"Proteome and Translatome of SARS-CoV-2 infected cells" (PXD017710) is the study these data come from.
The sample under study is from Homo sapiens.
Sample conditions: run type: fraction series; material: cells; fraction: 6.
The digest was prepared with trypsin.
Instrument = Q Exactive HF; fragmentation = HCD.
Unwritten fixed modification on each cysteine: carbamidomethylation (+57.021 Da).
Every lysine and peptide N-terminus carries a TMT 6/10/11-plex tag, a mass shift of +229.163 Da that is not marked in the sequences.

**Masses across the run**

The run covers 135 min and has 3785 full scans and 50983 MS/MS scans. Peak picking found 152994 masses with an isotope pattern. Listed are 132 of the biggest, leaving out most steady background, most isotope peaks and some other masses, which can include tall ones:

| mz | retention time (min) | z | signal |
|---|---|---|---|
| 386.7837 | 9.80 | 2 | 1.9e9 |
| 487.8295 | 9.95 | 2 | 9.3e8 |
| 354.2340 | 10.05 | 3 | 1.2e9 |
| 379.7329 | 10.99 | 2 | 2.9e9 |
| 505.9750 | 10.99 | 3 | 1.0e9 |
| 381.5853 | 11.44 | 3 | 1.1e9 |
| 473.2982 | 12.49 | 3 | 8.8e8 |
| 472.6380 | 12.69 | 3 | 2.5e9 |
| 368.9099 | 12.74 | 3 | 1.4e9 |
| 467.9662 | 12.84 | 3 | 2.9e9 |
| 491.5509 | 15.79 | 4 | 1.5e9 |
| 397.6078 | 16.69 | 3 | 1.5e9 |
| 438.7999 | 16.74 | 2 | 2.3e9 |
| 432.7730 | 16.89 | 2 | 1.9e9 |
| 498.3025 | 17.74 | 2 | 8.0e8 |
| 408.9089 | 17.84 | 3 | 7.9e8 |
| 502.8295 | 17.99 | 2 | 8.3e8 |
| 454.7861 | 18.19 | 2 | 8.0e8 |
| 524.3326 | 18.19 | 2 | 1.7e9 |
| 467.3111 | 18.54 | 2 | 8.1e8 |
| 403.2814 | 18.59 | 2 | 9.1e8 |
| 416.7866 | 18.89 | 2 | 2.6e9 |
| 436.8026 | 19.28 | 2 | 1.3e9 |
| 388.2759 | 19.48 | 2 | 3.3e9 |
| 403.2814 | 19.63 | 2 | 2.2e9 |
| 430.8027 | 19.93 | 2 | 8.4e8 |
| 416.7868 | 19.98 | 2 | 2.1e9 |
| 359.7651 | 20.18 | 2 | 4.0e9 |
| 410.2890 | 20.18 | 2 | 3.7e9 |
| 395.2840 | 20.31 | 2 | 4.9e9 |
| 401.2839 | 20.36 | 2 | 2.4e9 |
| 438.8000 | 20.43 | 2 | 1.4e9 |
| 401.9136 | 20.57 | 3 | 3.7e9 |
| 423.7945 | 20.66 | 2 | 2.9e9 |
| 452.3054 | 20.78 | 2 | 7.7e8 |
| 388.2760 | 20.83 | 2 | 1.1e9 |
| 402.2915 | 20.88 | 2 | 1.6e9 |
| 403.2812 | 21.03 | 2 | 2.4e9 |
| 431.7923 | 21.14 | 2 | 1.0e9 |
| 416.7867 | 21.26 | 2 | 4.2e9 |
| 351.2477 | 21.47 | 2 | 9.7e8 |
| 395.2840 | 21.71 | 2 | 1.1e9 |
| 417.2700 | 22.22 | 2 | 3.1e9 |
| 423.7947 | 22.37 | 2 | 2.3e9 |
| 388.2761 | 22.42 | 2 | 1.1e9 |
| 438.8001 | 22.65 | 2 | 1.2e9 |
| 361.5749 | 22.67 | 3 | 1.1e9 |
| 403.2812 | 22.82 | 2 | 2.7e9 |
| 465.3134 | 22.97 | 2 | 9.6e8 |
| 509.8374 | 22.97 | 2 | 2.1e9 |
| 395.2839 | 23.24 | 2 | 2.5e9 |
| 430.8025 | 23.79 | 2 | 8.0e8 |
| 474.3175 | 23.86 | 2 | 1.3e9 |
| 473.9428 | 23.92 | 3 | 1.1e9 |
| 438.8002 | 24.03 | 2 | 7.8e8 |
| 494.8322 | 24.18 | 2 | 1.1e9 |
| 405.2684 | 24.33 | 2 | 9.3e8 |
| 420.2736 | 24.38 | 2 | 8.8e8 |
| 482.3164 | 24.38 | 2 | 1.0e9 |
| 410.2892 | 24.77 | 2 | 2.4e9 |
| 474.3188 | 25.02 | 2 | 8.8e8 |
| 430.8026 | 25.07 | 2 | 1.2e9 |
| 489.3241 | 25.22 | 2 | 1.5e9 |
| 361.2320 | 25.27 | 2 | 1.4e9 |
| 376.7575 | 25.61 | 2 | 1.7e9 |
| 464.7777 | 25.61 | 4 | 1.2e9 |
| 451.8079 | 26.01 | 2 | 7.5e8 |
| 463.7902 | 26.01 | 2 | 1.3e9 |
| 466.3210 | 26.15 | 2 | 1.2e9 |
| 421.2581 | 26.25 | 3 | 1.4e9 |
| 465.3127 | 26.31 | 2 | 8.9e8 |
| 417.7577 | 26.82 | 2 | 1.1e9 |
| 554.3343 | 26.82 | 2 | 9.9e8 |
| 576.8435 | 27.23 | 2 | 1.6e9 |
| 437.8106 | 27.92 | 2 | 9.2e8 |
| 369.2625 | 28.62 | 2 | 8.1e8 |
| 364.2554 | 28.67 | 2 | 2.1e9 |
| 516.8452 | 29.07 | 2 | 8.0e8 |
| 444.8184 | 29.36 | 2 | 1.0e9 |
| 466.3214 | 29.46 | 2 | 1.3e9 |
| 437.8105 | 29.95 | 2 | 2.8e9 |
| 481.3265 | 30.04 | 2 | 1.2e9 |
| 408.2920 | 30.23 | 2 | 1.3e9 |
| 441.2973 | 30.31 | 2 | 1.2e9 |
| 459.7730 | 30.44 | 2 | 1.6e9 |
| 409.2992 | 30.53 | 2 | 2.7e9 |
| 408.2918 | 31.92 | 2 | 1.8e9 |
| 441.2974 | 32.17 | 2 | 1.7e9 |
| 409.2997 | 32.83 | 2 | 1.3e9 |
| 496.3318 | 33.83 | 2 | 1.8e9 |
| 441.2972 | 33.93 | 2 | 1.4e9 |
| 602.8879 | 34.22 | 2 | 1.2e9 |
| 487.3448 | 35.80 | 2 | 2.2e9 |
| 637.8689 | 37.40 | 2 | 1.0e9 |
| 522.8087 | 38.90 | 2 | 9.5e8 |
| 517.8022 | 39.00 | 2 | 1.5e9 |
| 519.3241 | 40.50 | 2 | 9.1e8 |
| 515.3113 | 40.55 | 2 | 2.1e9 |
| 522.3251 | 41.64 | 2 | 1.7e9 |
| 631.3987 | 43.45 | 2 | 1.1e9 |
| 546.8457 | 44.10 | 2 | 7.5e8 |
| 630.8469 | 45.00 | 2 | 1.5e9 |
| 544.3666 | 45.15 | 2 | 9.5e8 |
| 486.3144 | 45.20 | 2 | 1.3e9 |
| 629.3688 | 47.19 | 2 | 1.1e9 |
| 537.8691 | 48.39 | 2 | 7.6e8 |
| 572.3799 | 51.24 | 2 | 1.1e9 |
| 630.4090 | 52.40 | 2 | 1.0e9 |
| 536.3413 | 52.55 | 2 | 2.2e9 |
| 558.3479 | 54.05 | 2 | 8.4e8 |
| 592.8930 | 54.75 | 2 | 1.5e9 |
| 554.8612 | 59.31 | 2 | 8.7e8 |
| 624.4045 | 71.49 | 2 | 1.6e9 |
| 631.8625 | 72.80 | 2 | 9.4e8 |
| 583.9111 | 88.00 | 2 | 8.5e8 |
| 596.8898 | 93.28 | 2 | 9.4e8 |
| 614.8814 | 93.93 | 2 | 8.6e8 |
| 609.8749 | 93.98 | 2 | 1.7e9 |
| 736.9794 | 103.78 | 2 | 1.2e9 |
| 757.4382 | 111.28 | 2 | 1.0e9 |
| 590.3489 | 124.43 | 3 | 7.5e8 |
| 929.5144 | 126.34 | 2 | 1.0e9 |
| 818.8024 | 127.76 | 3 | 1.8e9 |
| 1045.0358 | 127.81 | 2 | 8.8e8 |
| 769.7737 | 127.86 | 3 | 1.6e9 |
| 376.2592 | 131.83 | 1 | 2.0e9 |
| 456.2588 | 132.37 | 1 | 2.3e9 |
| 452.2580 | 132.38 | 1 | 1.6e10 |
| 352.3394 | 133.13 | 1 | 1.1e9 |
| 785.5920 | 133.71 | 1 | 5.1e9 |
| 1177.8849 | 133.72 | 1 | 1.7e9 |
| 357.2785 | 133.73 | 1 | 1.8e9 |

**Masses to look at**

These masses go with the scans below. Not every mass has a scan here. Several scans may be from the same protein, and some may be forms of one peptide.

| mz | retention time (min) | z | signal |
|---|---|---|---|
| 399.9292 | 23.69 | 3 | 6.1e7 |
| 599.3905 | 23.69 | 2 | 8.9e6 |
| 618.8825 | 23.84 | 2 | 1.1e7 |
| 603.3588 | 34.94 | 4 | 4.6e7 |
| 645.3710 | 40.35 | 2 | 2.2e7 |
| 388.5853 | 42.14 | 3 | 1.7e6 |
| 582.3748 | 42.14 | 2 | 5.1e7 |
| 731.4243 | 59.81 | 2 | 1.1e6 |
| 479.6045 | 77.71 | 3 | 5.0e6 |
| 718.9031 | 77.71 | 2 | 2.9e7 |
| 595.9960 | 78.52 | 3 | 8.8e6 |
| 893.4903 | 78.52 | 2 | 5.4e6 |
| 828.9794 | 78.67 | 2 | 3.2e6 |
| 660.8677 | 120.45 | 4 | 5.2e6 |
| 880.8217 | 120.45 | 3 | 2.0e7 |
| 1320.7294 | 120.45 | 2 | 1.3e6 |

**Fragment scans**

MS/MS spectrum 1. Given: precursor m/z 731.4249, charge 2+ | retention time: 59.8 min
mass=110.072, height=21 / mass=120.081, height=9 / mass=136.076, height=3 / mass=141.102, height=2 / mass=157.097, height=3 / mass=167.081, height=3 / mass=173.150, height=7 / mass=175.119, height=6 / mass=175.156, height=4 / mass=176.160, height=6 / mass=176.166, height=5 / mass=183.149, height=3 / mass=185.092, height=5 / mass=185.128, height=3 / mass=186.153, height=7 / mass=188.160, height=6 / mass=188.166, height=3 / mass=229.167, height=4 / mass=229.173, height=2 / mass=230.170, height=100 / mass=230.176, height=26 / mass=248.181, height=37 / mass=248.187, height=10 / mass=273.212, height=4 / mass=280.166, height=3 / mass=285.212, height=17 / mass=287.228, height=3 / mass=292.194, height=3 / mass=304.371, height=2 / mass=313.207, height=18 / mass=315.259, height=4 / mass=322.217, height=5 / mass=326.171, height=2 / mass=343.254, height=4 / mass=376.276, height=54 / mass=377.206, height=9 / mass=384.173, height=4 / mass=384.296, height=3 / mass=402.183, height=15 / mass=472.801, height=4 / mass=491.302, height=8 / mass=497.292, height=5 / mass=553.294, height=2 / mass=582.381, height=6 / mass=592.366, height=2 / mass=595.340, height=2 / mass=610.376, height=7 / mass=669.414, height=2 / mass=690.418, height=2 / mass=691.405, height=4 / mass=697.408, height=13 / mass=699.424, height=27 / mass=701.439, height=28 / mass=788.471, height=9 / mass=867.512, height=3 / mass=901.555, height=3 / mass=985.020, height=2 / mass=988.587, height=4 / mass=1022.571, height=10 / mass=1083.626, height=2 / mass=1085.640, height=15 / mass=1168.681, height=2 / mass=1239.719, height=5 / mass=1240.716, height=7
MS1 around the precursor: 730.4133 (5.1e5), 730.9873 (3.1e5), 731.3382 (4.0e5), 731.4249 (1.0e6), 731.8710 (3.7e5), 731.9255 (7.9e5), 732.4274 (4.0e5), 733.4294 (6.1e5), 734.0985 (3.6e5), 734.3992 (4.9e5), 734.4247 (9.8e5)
Putative peptide: M(+15.99)PSLSPIDK
Confidence: 99%
Competing matches: none
Protein: Unconventional myosin-Ib (MYO1B, O43795)
Ions assigned: 230.170 [whole tag], 376.276 [y1], 701.439 [y4], 699.424 [precursor-CH4SO++], 1085.640 [y8], 697.408 [b5-CH4SO], 1022.571 [b8-CH4SO], 788.471 [y5], 377.206 [b1], 491.302 [y2], 610.376 [b4-CH4SO], 497.292 [b3-CH4SO], 988.587 [y7], 901.555 [y6], 595.340 [int PSLSPI], 326.171 [int PID]

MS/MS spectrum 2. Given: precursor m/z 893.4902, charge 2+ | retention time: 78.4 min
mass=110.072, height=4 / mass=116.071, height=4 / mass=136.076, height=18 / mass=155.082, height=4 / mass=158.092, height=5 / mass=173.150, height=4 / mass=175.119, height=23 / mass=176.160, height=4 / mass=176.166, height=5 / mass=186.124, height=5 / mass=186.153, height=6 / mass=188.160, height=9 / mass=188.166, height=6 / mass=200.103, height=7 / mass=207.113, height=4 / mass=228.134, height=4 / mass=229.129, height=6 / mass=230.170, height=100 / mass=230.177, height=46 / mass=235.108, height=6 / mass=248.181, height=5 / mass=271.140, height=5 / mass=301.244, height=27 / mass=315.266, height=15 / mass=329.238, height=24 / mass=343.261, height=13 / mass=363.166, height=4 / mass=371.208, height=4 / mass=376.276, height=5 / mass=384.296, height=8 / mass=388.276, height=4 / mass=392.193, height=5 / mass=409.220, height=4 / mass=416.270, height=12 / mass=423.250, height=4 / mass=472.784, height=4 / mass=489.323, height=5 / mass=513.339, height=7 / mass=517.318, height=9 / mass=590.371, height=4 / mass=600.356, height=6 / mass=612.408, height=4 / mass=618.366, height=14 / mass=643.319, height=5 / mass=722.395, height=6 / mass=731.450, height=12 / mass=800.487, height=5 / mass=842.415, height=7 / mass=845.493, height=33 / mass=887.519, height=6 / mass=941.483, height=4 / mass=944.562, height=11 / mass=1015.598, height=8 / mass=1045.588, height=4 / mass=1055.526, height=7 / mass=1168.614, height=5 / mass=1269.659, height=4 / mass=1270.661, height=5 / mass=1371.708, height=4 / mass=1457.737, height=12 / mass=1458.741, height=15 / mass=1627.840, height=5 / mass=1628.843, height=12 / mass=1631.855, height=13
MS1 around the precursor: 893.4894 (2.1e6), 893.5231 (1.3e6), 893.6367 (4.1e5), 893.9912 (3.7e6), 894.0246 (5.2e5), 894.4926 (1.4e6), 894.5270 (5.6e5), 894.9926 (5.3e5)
Putative peptide: VSTTLNVAQAYYAR
Confidence: 99%
Competing matches: none
Protein: Unconventional myosin-Ib (MYO1B, O43795)
Ions assigned: 230.170 [whole tag], 845.493 [b6], 301.244 [a1], 329.238 [b1], 175.119 [y1], 136.076 [Y immonium], 1458.741 [y13 M+1], 618.366 [b4], 416.270 [b2], 1457.737 [y13], 731.450 [b5], 944.562 [b7], 517.318 [b3], 1015.598 [b8], 200.103 [int AQ], 842.415 [y7], 1055.526 [y9], 235.108 [int AY], 600.356 [b4-H2O], 229.129 [y2-NH3], 158.092 [y1-NH3], 271.140 [int AQA], 643.319 [y5], 392.193 [y3-NH3], 1270.661 [y11 M+1], 1168.614 [y10], 489.323 [a3], 207.113 [int AY-CO], 590.371 [a4], 1269.659 [y11], 388.276 [a2], 941.483 [y8], 228.134 [int LN], 363.166 [int QAY], 409.220 [y3]

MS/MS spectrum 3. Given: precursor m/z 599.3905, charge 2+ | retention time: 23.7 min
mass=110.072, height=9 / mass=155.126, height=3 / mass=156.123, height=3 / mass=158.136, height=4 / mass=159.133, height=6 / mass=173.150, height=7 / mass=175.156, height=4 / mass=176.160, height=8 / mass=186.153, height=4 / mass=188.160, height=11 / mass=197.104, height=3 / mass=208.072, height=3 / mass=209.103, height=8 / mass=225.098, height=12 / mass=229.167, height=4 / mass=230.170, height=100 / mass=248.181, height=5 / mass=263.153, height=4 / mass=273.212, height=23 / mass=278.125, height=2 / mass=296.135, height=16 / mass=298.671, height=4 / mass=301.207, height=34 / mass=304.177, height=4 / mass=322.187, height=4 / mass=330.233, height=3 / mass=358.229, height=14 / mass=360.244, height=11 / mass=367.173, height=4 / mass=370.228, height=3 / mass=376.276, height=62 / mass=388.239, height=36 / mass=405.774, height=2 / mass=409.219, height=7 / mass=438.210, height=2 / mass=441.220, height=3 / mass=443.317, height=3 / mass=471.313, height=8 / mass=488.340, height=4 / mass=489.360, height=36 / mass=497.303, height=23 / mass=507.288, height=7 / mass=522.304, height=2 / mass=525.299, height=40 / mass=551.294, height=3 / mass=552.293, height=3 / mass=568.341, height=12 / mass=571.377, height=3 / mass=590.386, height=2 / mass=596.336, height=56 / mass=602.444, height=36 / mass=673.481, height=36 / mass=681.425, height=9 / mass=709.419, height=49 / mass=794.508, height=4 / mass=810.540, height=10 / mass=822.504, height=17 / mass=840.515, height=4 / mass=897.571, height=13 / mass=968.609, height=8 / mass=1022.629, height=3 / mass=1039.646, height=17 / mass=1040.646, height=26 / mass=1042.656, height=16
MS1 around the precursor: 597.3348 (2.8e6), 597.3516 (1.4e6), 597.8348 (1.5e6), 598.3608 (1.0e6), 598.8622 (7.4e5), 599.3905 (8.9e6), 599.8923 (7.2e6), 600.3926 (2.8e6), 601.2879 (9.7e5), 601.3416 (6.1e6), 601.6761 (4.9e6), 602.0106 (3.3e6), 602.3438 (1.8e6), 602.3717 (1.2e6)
Putative peptide: ASHALIK
Confidence: 99%
Competing matches: none
Protein: Unconventional myosin-Ib (MYO1B, O43795)
Ions assigned: 230.170 [whole tag], 376.276 [y1], 596.336 [b4], 709.419 [b5], 525.299 [b3], 602.444 [y3], 489.360 [y2], 388.239 [b2], 673.481 [y4], 301.207 [b1], 497.303 [a3], 273.212 [a1], 822.504 [b6], 296.135 [int SHA], 897.571 [y6], 225.098 [int SH], 568.341 [a4], 360.244 [a2], 810.540 [y5], 110.072 [H immonium], 681.425 [a5], 209.103 [int HA], 409.219 [int SHAL], 507.288 [b3-H2O], 794.508 [a6], 298.671 [b4++], 322.187 [int HAL], 370.228 [b2-H2O], 197.104 [int SH-CO], 590.386 [precursor-H2O++], 405.774 [y5++], 278.125 [int SHA-H2O]

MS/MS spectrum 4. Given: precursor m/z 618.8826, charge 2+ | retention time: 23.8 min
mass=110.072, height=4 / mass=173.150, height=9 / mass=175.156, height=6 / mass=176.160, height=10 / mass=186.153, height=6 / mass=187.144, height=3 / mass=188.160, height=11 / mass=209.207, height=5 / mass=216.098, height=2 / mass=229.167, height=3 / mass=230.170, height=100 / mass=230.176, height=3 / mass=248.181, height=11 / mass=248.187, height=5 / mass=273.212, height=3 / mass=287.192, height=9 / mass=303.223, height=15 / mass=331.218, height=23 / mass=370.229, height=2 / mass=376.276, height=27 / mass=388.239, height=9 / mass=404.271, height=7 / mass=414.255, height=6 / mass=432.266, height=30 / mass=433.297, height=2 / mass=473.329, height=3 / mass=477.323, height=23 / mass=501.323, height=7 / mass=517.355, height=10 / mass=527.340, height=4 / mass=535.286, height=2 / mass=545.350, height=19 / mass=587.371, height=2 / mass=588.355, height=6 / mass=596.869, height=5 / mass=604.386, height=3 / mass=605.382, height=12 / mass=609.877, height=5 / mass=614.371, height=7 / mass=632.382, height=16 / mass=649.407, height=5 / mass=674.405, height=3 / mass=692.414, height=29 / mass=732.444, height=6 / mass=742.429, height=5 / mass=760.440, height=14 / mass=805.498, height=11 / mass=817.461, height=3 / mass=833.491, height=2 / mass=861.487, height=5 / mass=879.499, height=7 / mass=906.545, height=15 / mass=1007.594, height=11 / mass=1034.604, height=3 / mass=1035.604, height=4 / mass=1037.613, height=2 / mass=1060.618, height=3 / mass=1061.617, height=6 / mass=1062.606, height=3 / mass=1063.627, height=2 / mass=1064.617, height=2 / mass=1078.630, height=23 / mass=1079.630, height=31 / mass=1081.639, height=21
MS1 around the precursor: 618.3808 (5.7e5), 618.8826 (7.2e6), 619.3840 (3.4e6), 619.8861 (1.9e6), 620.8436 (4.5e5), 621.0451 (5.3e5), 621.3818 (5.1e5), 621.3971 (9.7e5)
Putative peptide: TTLSQTK
Confidence: 99%
Competing matches: none
Protein: Unconventional myosin-Ib (MYO1B, O43795)
Ions assigned: 230.170 [whole tag], 432.266 [b2], 692.414 [y4], 376.276 [y1], 331.218 [b1], 477.323 [y2], 545.350 [b3], 632.382 [b4], 906.545 [y6], 303.223 [a1], 760.440 [b5], 605.382 [y3], 805.498 [y5], 517.355 [a3], 404.271 [a2], 614.371 [b4-H2O], 414.255 [b2-H2O], 732.444 [a5], 588.355 [y3-NH3], 861.487 [b6], 742.429 [b5-H2O], 609.877 [precursor-H2O++], 527.340 [b3-H2O], 674.405 [y4-H2O], 604.386 [a4], 587.371 [y3-H2O], 833.491 [a6], 216.098 [int SQ]

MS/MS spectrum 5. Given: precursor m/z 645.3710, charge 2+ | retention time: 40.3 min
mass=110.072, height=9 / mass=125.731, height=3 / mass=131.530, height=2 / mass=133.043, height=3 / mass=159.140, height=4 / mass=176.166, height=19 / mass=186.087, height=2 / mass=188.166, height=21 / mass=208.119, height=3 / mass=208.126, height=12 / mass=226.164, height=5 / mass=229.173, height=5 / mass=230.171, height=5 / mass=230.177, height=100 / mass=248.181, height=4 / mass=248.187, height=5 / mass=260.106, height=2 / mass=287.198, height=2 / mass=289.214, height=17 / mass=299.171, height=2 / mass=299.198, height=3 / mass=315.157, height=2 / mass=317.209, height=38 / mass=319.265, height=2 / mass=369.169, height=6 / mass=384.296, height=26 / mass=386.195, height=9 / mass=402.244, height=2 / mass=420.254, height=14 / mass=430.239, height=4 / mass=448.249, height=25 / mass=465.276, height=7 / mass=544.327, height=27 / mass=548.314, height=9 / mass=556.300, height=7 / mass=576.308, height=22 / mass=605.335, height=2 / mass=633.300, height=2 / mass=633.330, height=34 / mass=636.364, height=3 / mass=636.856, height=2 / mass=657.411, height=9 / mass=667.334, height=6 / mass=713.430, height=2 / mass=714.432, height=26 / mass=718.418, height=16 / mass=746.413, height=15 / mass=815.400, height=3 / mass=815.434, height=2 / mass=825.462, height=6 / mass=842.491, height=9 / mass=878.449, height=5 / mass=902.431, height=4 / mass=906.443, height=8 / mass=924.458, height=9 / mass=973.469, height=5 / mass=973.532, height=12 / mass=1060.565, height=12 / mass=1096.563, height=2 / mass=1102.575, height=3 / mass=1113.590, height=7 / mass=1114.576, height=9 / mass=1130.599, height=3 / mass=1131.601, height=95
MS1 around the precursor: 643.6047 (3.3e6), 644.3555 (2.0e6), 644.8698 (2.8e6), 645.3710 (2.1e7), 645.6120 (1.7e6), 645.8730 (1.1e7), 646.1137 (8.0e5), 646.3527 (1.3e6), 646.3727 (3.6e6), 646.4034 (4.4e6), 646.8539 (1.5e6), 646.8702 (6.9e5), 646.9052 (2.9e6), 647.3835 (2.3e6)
Putative peptide: unassigned

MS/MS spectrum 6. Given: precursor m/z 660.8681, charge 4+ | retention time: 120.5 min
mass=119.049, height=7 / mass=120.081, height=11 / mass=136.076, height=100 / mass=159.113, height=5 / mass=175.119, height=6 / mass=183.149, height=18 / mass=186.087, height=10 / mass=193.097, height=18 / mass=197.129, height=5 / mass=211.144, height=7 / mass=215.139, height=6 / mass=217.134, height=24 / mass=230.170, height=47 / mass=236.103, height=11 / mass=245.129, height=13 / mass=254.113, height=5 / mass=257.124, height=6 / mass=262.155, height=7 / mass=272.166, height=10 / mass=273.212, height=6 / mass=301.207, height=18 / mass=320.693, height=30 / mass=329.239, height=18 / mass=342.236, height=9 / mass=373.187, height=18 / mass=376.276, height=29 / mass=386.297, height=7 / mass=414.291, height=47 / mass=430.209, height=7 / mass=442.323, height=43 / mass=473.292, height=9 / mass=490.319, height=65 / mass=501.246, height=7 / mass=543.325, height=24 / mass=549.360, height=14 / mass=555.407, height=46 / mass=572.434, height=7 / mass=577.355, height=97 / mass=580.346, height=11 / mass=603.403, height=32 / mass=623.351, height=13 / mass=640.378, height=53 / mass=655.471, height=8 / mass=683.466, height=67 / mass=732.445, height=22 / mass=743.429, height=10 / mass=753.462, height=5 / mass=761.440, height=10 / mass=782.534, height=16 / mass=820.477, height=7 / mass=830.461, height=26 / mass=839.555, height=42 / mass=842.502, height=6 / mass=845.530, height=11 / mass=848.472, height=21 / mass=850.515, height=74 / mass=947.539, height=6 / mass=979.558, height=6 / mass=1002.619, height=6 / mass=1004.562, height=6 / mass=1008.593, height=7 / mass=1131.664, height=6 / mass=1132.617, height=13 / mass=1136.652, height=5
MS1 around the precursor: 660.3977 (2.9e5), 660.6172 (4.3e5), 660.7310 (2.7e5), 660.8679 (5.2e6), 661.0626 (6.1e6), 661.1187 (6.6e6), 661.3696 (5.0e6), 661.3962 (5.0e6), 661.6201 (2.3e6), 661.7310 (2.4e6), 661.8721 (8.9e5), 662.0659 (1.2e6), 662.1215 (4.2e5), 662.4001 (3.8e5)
Putative peptide: ALYPSSVGQPFQGAYLEINK
Confidence: 99%
Competing matches: none
Protein: Unconventional myosin-Ib (MYO1B, O43795)
Ions assigned: 136.076 [Y immonium], 577.355 [b3], 490.319 [y2], 414.291 [b2], 230.170 [whole tag], 603.403 [y3], 376.276 [y1], 830.461 [b6-H2O], 217.134 [int PF-CO], 732.445 [y4], 848.472 [b6], 301.207 [b1], 373.187 [int QPF], 549.360 [a3], 1132.617 [b9], 245.129 [int PF], 120.081 [F immonium], 845.530 [y5], 761.440 [b5], 743.429 [b5-H2O], 186.087 [int GQ], 473.292 [y2-NH3], 386.297 [a2], 1008.593 [y6], 501.246 [int QPFQ], 820.477 [a6], 430.209 [int GQPF], 257.124 [int QGA], 273.212 [a1], 1004.562 [b8], 947.539 [b7], 1136.652 [y8]
Probable second peptide in the scan: VLIQVGYEPLPPTIGR [z=3] - 175.119 [y1], 442.323 [b2], 543.325 [y5], 555.407 [b3], 640.378 [y6], 683.466 [b4], 753.462 [y7], 782.534 [b5], 839.555 [b6], 850.515 [y8], 979.558 [y9], 1002.619 [b7], 1131.664 [b8]

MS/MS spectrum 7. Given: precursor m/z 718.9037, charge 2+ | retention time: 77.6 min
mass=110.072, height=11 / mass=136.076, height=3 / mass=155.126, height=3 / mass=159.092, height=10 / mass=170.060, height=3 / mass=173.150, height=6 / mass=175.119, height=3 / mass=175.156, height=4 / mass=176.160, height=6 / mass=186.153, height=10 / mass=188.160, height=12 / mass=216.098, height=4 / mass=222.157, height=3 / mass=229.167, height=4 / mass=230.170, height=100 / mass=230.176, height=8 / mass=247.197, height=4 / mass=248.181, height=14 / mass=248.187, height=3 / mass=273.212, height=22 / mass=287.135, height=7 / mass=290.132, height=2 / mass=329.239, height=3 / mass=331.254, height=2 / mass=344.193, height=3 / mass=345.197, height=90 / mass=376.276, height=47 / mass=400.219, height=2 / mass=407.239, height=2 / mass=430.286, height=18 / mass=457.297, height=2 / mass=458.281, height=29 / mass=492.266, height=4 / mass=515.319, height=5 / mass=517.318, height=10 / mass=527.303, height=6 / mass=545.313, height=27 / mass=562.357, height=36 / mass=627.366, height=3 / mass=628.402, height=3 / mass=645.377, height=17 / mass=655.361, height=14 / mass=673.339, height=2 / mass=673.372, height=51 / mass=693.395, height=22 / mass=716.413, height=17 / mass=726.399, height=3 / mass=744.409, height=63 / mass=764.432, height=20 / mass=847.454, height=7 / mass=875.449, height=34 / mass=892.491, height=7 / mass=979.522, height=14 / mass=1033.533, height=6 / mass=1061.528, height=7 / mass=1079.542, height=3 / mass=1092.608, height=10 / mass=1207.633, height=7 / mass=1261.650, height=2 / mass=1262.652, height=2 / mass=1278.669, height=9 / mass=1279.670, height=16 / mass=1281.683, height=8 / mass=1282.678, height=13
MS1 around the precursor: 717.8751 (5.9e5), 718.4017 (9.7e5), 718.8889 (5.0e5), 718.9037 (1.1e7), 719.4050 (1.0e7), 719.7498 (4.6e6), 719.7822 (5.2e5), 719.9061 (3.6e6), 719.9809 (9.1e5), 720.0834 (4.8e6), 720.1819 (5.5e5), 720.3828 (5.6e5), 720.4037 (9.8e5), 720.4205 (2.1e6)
Putative peptide: DLSQAMWK
Confidence: 99%
Competing matches: none
Protein: Unconventional myosin-Ib (MYO1B, O43795)
Ions assigned: 230.170 [whole tag], 345.197 [b1], 744.409 [b5], 673.372 [b4], 376.276 [y1], 562.357 [y2], 875.449 [b6], 458.281 [b2], 545.313 [b3], 693.395 [y3], 764.432 [y4], 430.286 [a2], 645.377 [a4], 716.413 [a5], 979.522 [y6], 655.361 [b4-H2O], 159.092 [W immonium], 1092.608 [y7], 517.318 [a3], 847.454 [a6], 1061.528 [b7], 287.135 [int SQA], 892.491 [y5], 527.303 [b3-H2O], 1033.533 [a7], 216.098 [int SQ], 726.399 [b5-H2O], 400.219 [int LSQA]

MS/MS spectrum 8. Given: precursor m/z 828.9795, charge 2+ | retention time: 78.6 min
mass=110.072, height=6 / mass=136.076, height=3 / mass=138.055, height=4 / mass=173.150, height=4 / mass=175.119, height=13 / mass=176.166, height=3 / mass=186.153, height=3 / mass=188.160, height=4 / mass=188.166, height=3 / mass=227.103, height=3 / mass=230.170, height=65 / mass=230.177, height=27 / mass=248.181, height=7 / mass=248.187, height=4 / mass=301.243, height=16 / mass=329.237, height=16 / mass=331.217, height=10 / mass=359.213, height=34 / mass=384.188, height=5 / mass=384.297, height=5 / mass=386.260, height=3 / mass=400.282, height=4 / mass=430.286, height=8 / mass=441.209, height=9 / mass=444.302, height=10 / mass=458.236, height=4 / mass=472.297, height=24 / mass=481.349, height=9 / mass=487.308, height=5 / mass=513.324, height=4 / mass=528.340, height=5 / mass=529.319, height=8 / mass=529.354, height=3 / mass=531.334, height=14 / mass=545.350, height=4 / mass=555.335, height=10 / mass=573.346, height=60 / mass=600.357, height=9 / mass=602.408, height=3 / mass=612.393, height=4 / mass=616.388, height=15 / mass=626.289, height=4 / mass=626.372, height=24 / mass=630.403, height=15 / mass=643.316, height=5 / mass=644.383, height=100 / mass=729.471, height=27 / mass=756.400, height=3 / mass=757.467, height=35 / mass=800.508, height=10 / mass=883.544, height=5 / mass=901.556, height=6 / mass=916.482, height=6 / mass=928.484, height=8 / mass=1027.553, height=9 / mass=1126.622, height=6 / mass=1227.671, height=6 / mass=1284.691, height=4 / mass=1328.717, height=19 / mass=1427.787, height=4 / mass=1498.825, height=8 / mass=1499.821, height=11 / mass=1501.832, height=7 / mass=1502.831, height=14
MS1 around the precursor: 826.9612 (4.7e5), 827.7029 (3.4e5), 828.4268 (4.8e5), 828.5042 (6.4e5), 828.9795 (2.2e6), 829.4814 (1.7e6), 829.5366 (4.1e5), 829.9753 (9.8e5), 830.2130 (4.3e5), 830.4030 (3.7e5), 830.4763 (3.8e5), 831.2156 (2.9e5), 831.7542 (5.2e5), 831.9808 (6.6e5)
Putative peptide: VTTVVATLGQGPER
Confidence: 99%
Competing matches: none
Protein: Glycogen synthase kinase-3 alpha (GSK3A, P49840)
Ions assigned: 230.170 [whole tag], 729.471 [b5], 1328.717 [y13], 301.243 [a1], 329.237 [b1], 630.403 [b4], 531.334 [b3], 175.119 [y1], 800.508 [b6], 1027.553 [y10], 441.209 [y4-NH3], 430.286 [b2], 928.484 [y9], 1126.622 [y11], 1227.671 [y12], 901.556 [b7], 384.188 [y3-NH3], 883.544 [b7-H2O], 643.316 [y6], 458.236 [y4], 612.393 [b4-H2O], 513.324 [b3-H2O], 626.289 [y6-NH3], 602.408 [a4], 756.400 [y7]

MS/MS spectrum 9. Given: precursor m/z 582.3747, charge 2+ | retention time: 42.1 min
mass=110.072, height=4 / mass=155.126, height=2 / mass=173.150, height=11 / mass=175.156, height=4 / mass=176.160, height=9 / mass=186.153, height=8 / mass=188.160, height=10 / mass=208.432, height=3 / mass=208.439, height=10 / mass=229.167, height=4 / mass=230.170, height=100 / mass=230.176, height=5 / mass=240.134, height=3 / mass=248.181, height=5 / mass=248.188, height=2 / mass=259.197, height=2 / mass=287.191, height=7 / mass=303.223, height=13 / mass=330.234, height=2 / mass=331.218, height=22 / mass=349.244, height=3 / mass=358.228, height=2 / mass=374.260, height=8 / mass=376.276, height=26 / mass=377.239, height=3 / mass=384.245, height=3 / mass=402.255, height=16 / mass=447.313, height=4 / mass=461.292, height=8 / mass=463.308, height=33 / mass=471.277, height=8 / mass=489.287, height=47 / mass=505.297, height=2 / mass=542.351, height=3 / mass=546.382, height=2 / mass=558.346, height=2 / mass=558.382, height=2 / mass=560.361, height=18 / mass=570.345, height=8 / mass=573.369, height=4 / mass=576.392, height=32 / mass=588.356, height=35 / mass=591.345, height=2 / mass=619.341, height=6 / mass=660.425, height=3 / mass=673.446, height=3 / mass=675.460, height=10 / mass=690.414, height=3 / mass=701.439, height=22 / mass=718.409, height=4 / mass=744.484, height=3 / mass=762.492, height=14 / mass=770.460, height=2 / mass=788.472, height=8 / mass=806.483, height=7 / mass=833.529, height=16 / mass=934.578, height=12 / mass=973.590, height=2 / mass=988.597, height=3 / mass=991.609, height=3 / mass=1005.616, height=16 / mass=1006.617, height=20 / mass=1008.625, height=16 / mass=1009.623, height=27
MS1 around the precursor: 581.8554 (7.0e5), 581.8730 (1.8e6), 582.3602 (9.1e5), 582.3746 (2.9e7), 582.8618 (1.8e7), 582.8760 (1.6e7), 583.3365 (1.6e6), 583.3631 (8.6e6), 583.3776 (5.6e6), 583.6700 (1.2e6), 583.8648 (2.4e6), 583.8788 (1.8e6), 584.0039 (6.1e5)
Putative peptide: TASVLSK
Confidence: 99%
Competing matches: none
Protein: Ribosomal L1 domain-containing protein 1 (RSL1D1, O76021)
Ions assigned: 230.170 [whole tag], 489.287 [b3], 588.356 [b4], 463.308 [y2], 576.392 [y3], 376.276 [y1], 331.218 [b1], 701.439 [b5], 560.361 [a4], 833.529 [y6], 402.255 [b2], 762.492 [y5], 303.223 [a1], 675.460 [y4], 570.345 [b4-H2O], 374.260 [a2], 788.472 [b6], 461.292 [a3], 471.277 [b3-H2O], 573.369 [precursor-H2O++], 673.446 [a5], 384.245 [b2-H2O], 744.484 [y5-H2O], 770.460 [b6-H2O], 558.382 [y3-H2O]

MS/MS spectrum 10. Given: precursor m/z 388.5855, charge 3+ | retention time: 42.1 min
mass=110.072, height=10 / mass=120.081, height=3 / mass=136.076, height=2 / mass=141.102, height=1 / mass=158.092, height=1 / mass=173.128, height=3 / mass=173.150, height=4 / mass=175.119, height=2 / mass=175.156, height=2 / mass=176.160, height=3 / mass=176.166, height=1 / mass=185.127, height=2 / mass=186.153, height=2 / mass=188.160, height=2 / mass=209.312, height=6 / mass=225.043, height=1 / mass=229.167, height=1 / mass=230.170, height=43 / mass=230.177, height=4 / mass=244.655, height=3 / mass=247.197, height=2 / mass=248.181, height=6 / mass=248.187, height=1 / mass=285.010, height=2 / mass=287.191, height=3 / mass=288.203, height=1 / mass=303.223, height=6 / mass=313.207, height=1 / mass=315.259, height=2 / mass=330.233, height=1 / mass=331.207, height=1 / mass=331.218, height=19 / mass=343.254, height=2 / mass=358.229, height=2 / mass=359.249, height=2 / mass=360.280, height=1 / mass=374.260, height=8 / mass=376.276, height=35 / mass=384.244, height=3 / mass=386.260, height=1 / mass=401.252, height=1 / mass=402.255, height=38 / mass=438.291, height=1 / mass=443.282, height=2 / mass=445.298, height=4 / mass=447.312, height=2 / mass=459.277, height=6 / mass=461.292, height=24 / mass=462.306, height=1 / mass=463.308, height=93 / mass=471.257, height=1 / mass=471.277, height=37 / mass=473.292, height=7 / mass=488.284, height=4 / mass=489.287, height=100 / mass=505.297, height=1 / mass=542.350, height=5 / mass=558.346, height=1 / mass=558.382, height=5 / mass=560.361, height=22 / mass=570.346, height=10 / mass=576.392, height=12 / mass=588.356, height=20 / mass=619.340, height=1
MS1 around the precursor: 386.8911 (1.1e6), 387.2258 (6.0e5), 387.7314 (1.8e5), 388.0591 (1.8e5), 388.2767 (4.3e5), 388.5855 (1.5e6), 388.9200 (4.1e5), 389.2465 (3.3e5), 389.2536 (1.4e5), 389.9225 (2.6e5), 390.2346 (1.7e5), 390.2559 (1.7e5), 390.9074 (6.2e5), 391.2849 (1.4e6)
Same neutral mass as scan 9, in a different charge state and at about the same time. Shared peaks include that scan's b1, b2, b3, b4, y1, y2 and y3.
Putative peptide: TASVLSK
Confidence: 95%
Competing matches: none
Protein: Ribosomal L1 domain-containing protein 1 (RSL1D1, O76021)
Ions assigned: 489.287 [b3], 463.308 [y2], 230.170 [whole tag], 402.255 [b2], 471.277 [b3-H2O], 376.276 [y1], 461.292 [a3], 560.361 [a4], 588.356 [b4], 331.218 [b1], 576.392 [y3], 570.346 [b4-H2O], 374.260 [a2], 303.223 [a1], 558.382 [y3-H2O], 445.298 [y2-H2O], 384.244 [b2-H2O], 359.249 [y1-NH3]

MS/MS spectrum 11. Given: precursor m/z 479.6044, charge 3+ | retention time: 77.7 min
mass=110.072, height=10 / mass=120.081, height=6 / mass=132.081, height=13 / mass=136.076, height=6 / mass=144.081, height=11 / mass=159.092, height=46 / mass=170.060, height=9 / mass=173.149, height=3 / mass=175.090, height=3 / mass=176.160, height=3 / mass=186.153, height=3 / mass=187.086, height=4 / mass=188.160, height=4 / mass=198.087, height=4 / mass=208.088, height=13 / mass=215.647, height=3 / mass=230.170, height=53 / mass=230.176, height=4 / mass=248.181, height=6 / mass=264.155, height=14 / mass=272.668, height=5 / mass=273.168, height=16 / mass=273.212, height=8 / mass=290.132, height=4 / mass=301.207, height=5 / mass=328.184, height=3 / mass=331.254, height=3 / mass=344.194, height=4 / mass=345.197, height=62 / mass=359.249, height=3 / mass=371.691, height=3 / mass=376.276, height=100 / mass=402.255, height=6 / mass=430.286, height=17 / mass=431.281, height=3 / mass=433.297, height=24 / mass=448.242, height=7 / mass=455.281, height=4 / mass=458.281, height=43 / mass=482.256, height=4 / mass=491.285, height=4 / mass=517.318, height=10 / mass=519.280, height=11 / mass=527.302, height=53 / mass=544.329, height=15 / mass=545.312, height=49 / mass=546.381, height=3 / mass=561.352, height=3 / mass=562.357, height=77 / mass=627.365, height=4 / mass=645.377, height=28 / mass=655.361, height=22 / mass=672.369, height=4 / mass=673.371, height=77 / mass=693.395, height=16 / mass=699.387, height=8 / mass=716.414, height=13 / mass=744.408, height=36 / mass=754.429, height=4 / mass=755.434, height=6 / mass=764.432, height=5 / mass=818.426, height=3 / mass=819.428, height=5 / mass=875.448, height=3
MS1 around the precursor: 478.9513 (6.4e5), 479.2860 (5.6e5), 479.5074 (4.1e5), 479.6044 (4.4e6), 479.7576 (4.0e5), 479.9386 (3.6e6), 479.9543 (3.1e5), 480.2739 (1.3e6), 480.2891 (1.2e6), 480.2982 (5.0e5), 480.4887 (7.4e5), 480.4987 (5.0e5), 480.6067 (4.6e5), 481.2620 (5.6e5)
The same neutral mass as scan 7, in a different charge state and at about the same time. Shared peaks include that scan's b3, b4, b5, b6, y1, y2, y3 and y4.
Putative peptide: DLSQAMWK
Confidence: 99%
Competing matches: none
Protein: Unconventional myosin-Ib (MYO1B, O43795)
Ions assigned: 376.276 [y1], 562.357 [y2], 673.371 [b4], 345.197 [b1], 230.170 [whole tag], 527.302 [b3-H2O], 545.312 [b3], 159.092 [W immonium], 458.281 [b2], 744.408 [b5], 645.377 [a4], 655.361 [b4-H2O], 430.286 [a2], 693.395 [y3], 273.168 [y2-NH3++], 716.414 [a5], 517.318 [a3], 764.432 [y4], 875.448 [b6], 359.249 [y1-NH3]

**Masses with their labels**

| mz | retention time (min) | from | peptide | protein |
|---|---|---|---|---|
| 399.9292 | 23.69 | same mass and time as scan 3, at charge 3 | ASHALIK | MYO1B |
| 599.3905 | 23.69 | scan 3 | ASHALIK | MYO1B |
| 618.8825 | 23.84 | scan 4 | TTLSQTK | MYO1B |
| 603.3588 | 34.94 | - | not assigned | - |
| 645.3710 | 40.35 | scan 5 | not assigned | - |
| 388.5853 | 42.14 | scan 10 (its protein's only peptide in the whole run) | TASVLSK | RSL1D1 (rests on one peptide) |
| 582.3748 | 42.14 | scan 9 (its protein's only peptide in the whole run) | TASVLSK | RSL1D1 (rests on one peptide) |
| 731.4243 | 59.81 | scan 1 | M(+15.99)PSLSPIDK | MYO1B |
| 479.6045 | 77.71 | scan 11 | DLSQAMWK | MYO1B |
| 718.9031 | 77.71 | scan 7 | DLSQAMWK | MYO1B |
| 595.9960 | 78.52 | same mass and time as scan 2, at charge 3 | VSTTLNVAQAYYAR | MYO1B |
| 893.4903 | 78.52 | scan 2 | VSTTLNVAQAYYAR | MYO1B |
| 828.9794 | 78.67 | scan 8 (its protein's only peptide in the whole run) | VTTVVATLGQGPER | GSK3A (rests on one peptide) |
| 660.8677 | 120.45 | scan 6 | ALYPSSVGQPFQGAYLEINK | MYO1B |
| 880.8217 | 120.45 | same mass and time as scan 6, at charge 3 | ALYPSSVGQPFQGAYLEINK | MYO1B |
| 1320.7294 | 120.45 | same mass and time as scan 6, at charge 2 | ALYPSSVGQPFQGAYLEINK | MYO1B |

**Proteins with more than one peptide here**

- Scans 1, 2, 3, 4, 6, 7 and 11: 6 peptides of Unconventional myosin-Ib (MYO1B, O43795). These scans cover residues 336-349, 537-551, 889-897, 953-972 and 1080-1086 of its 1136 residues.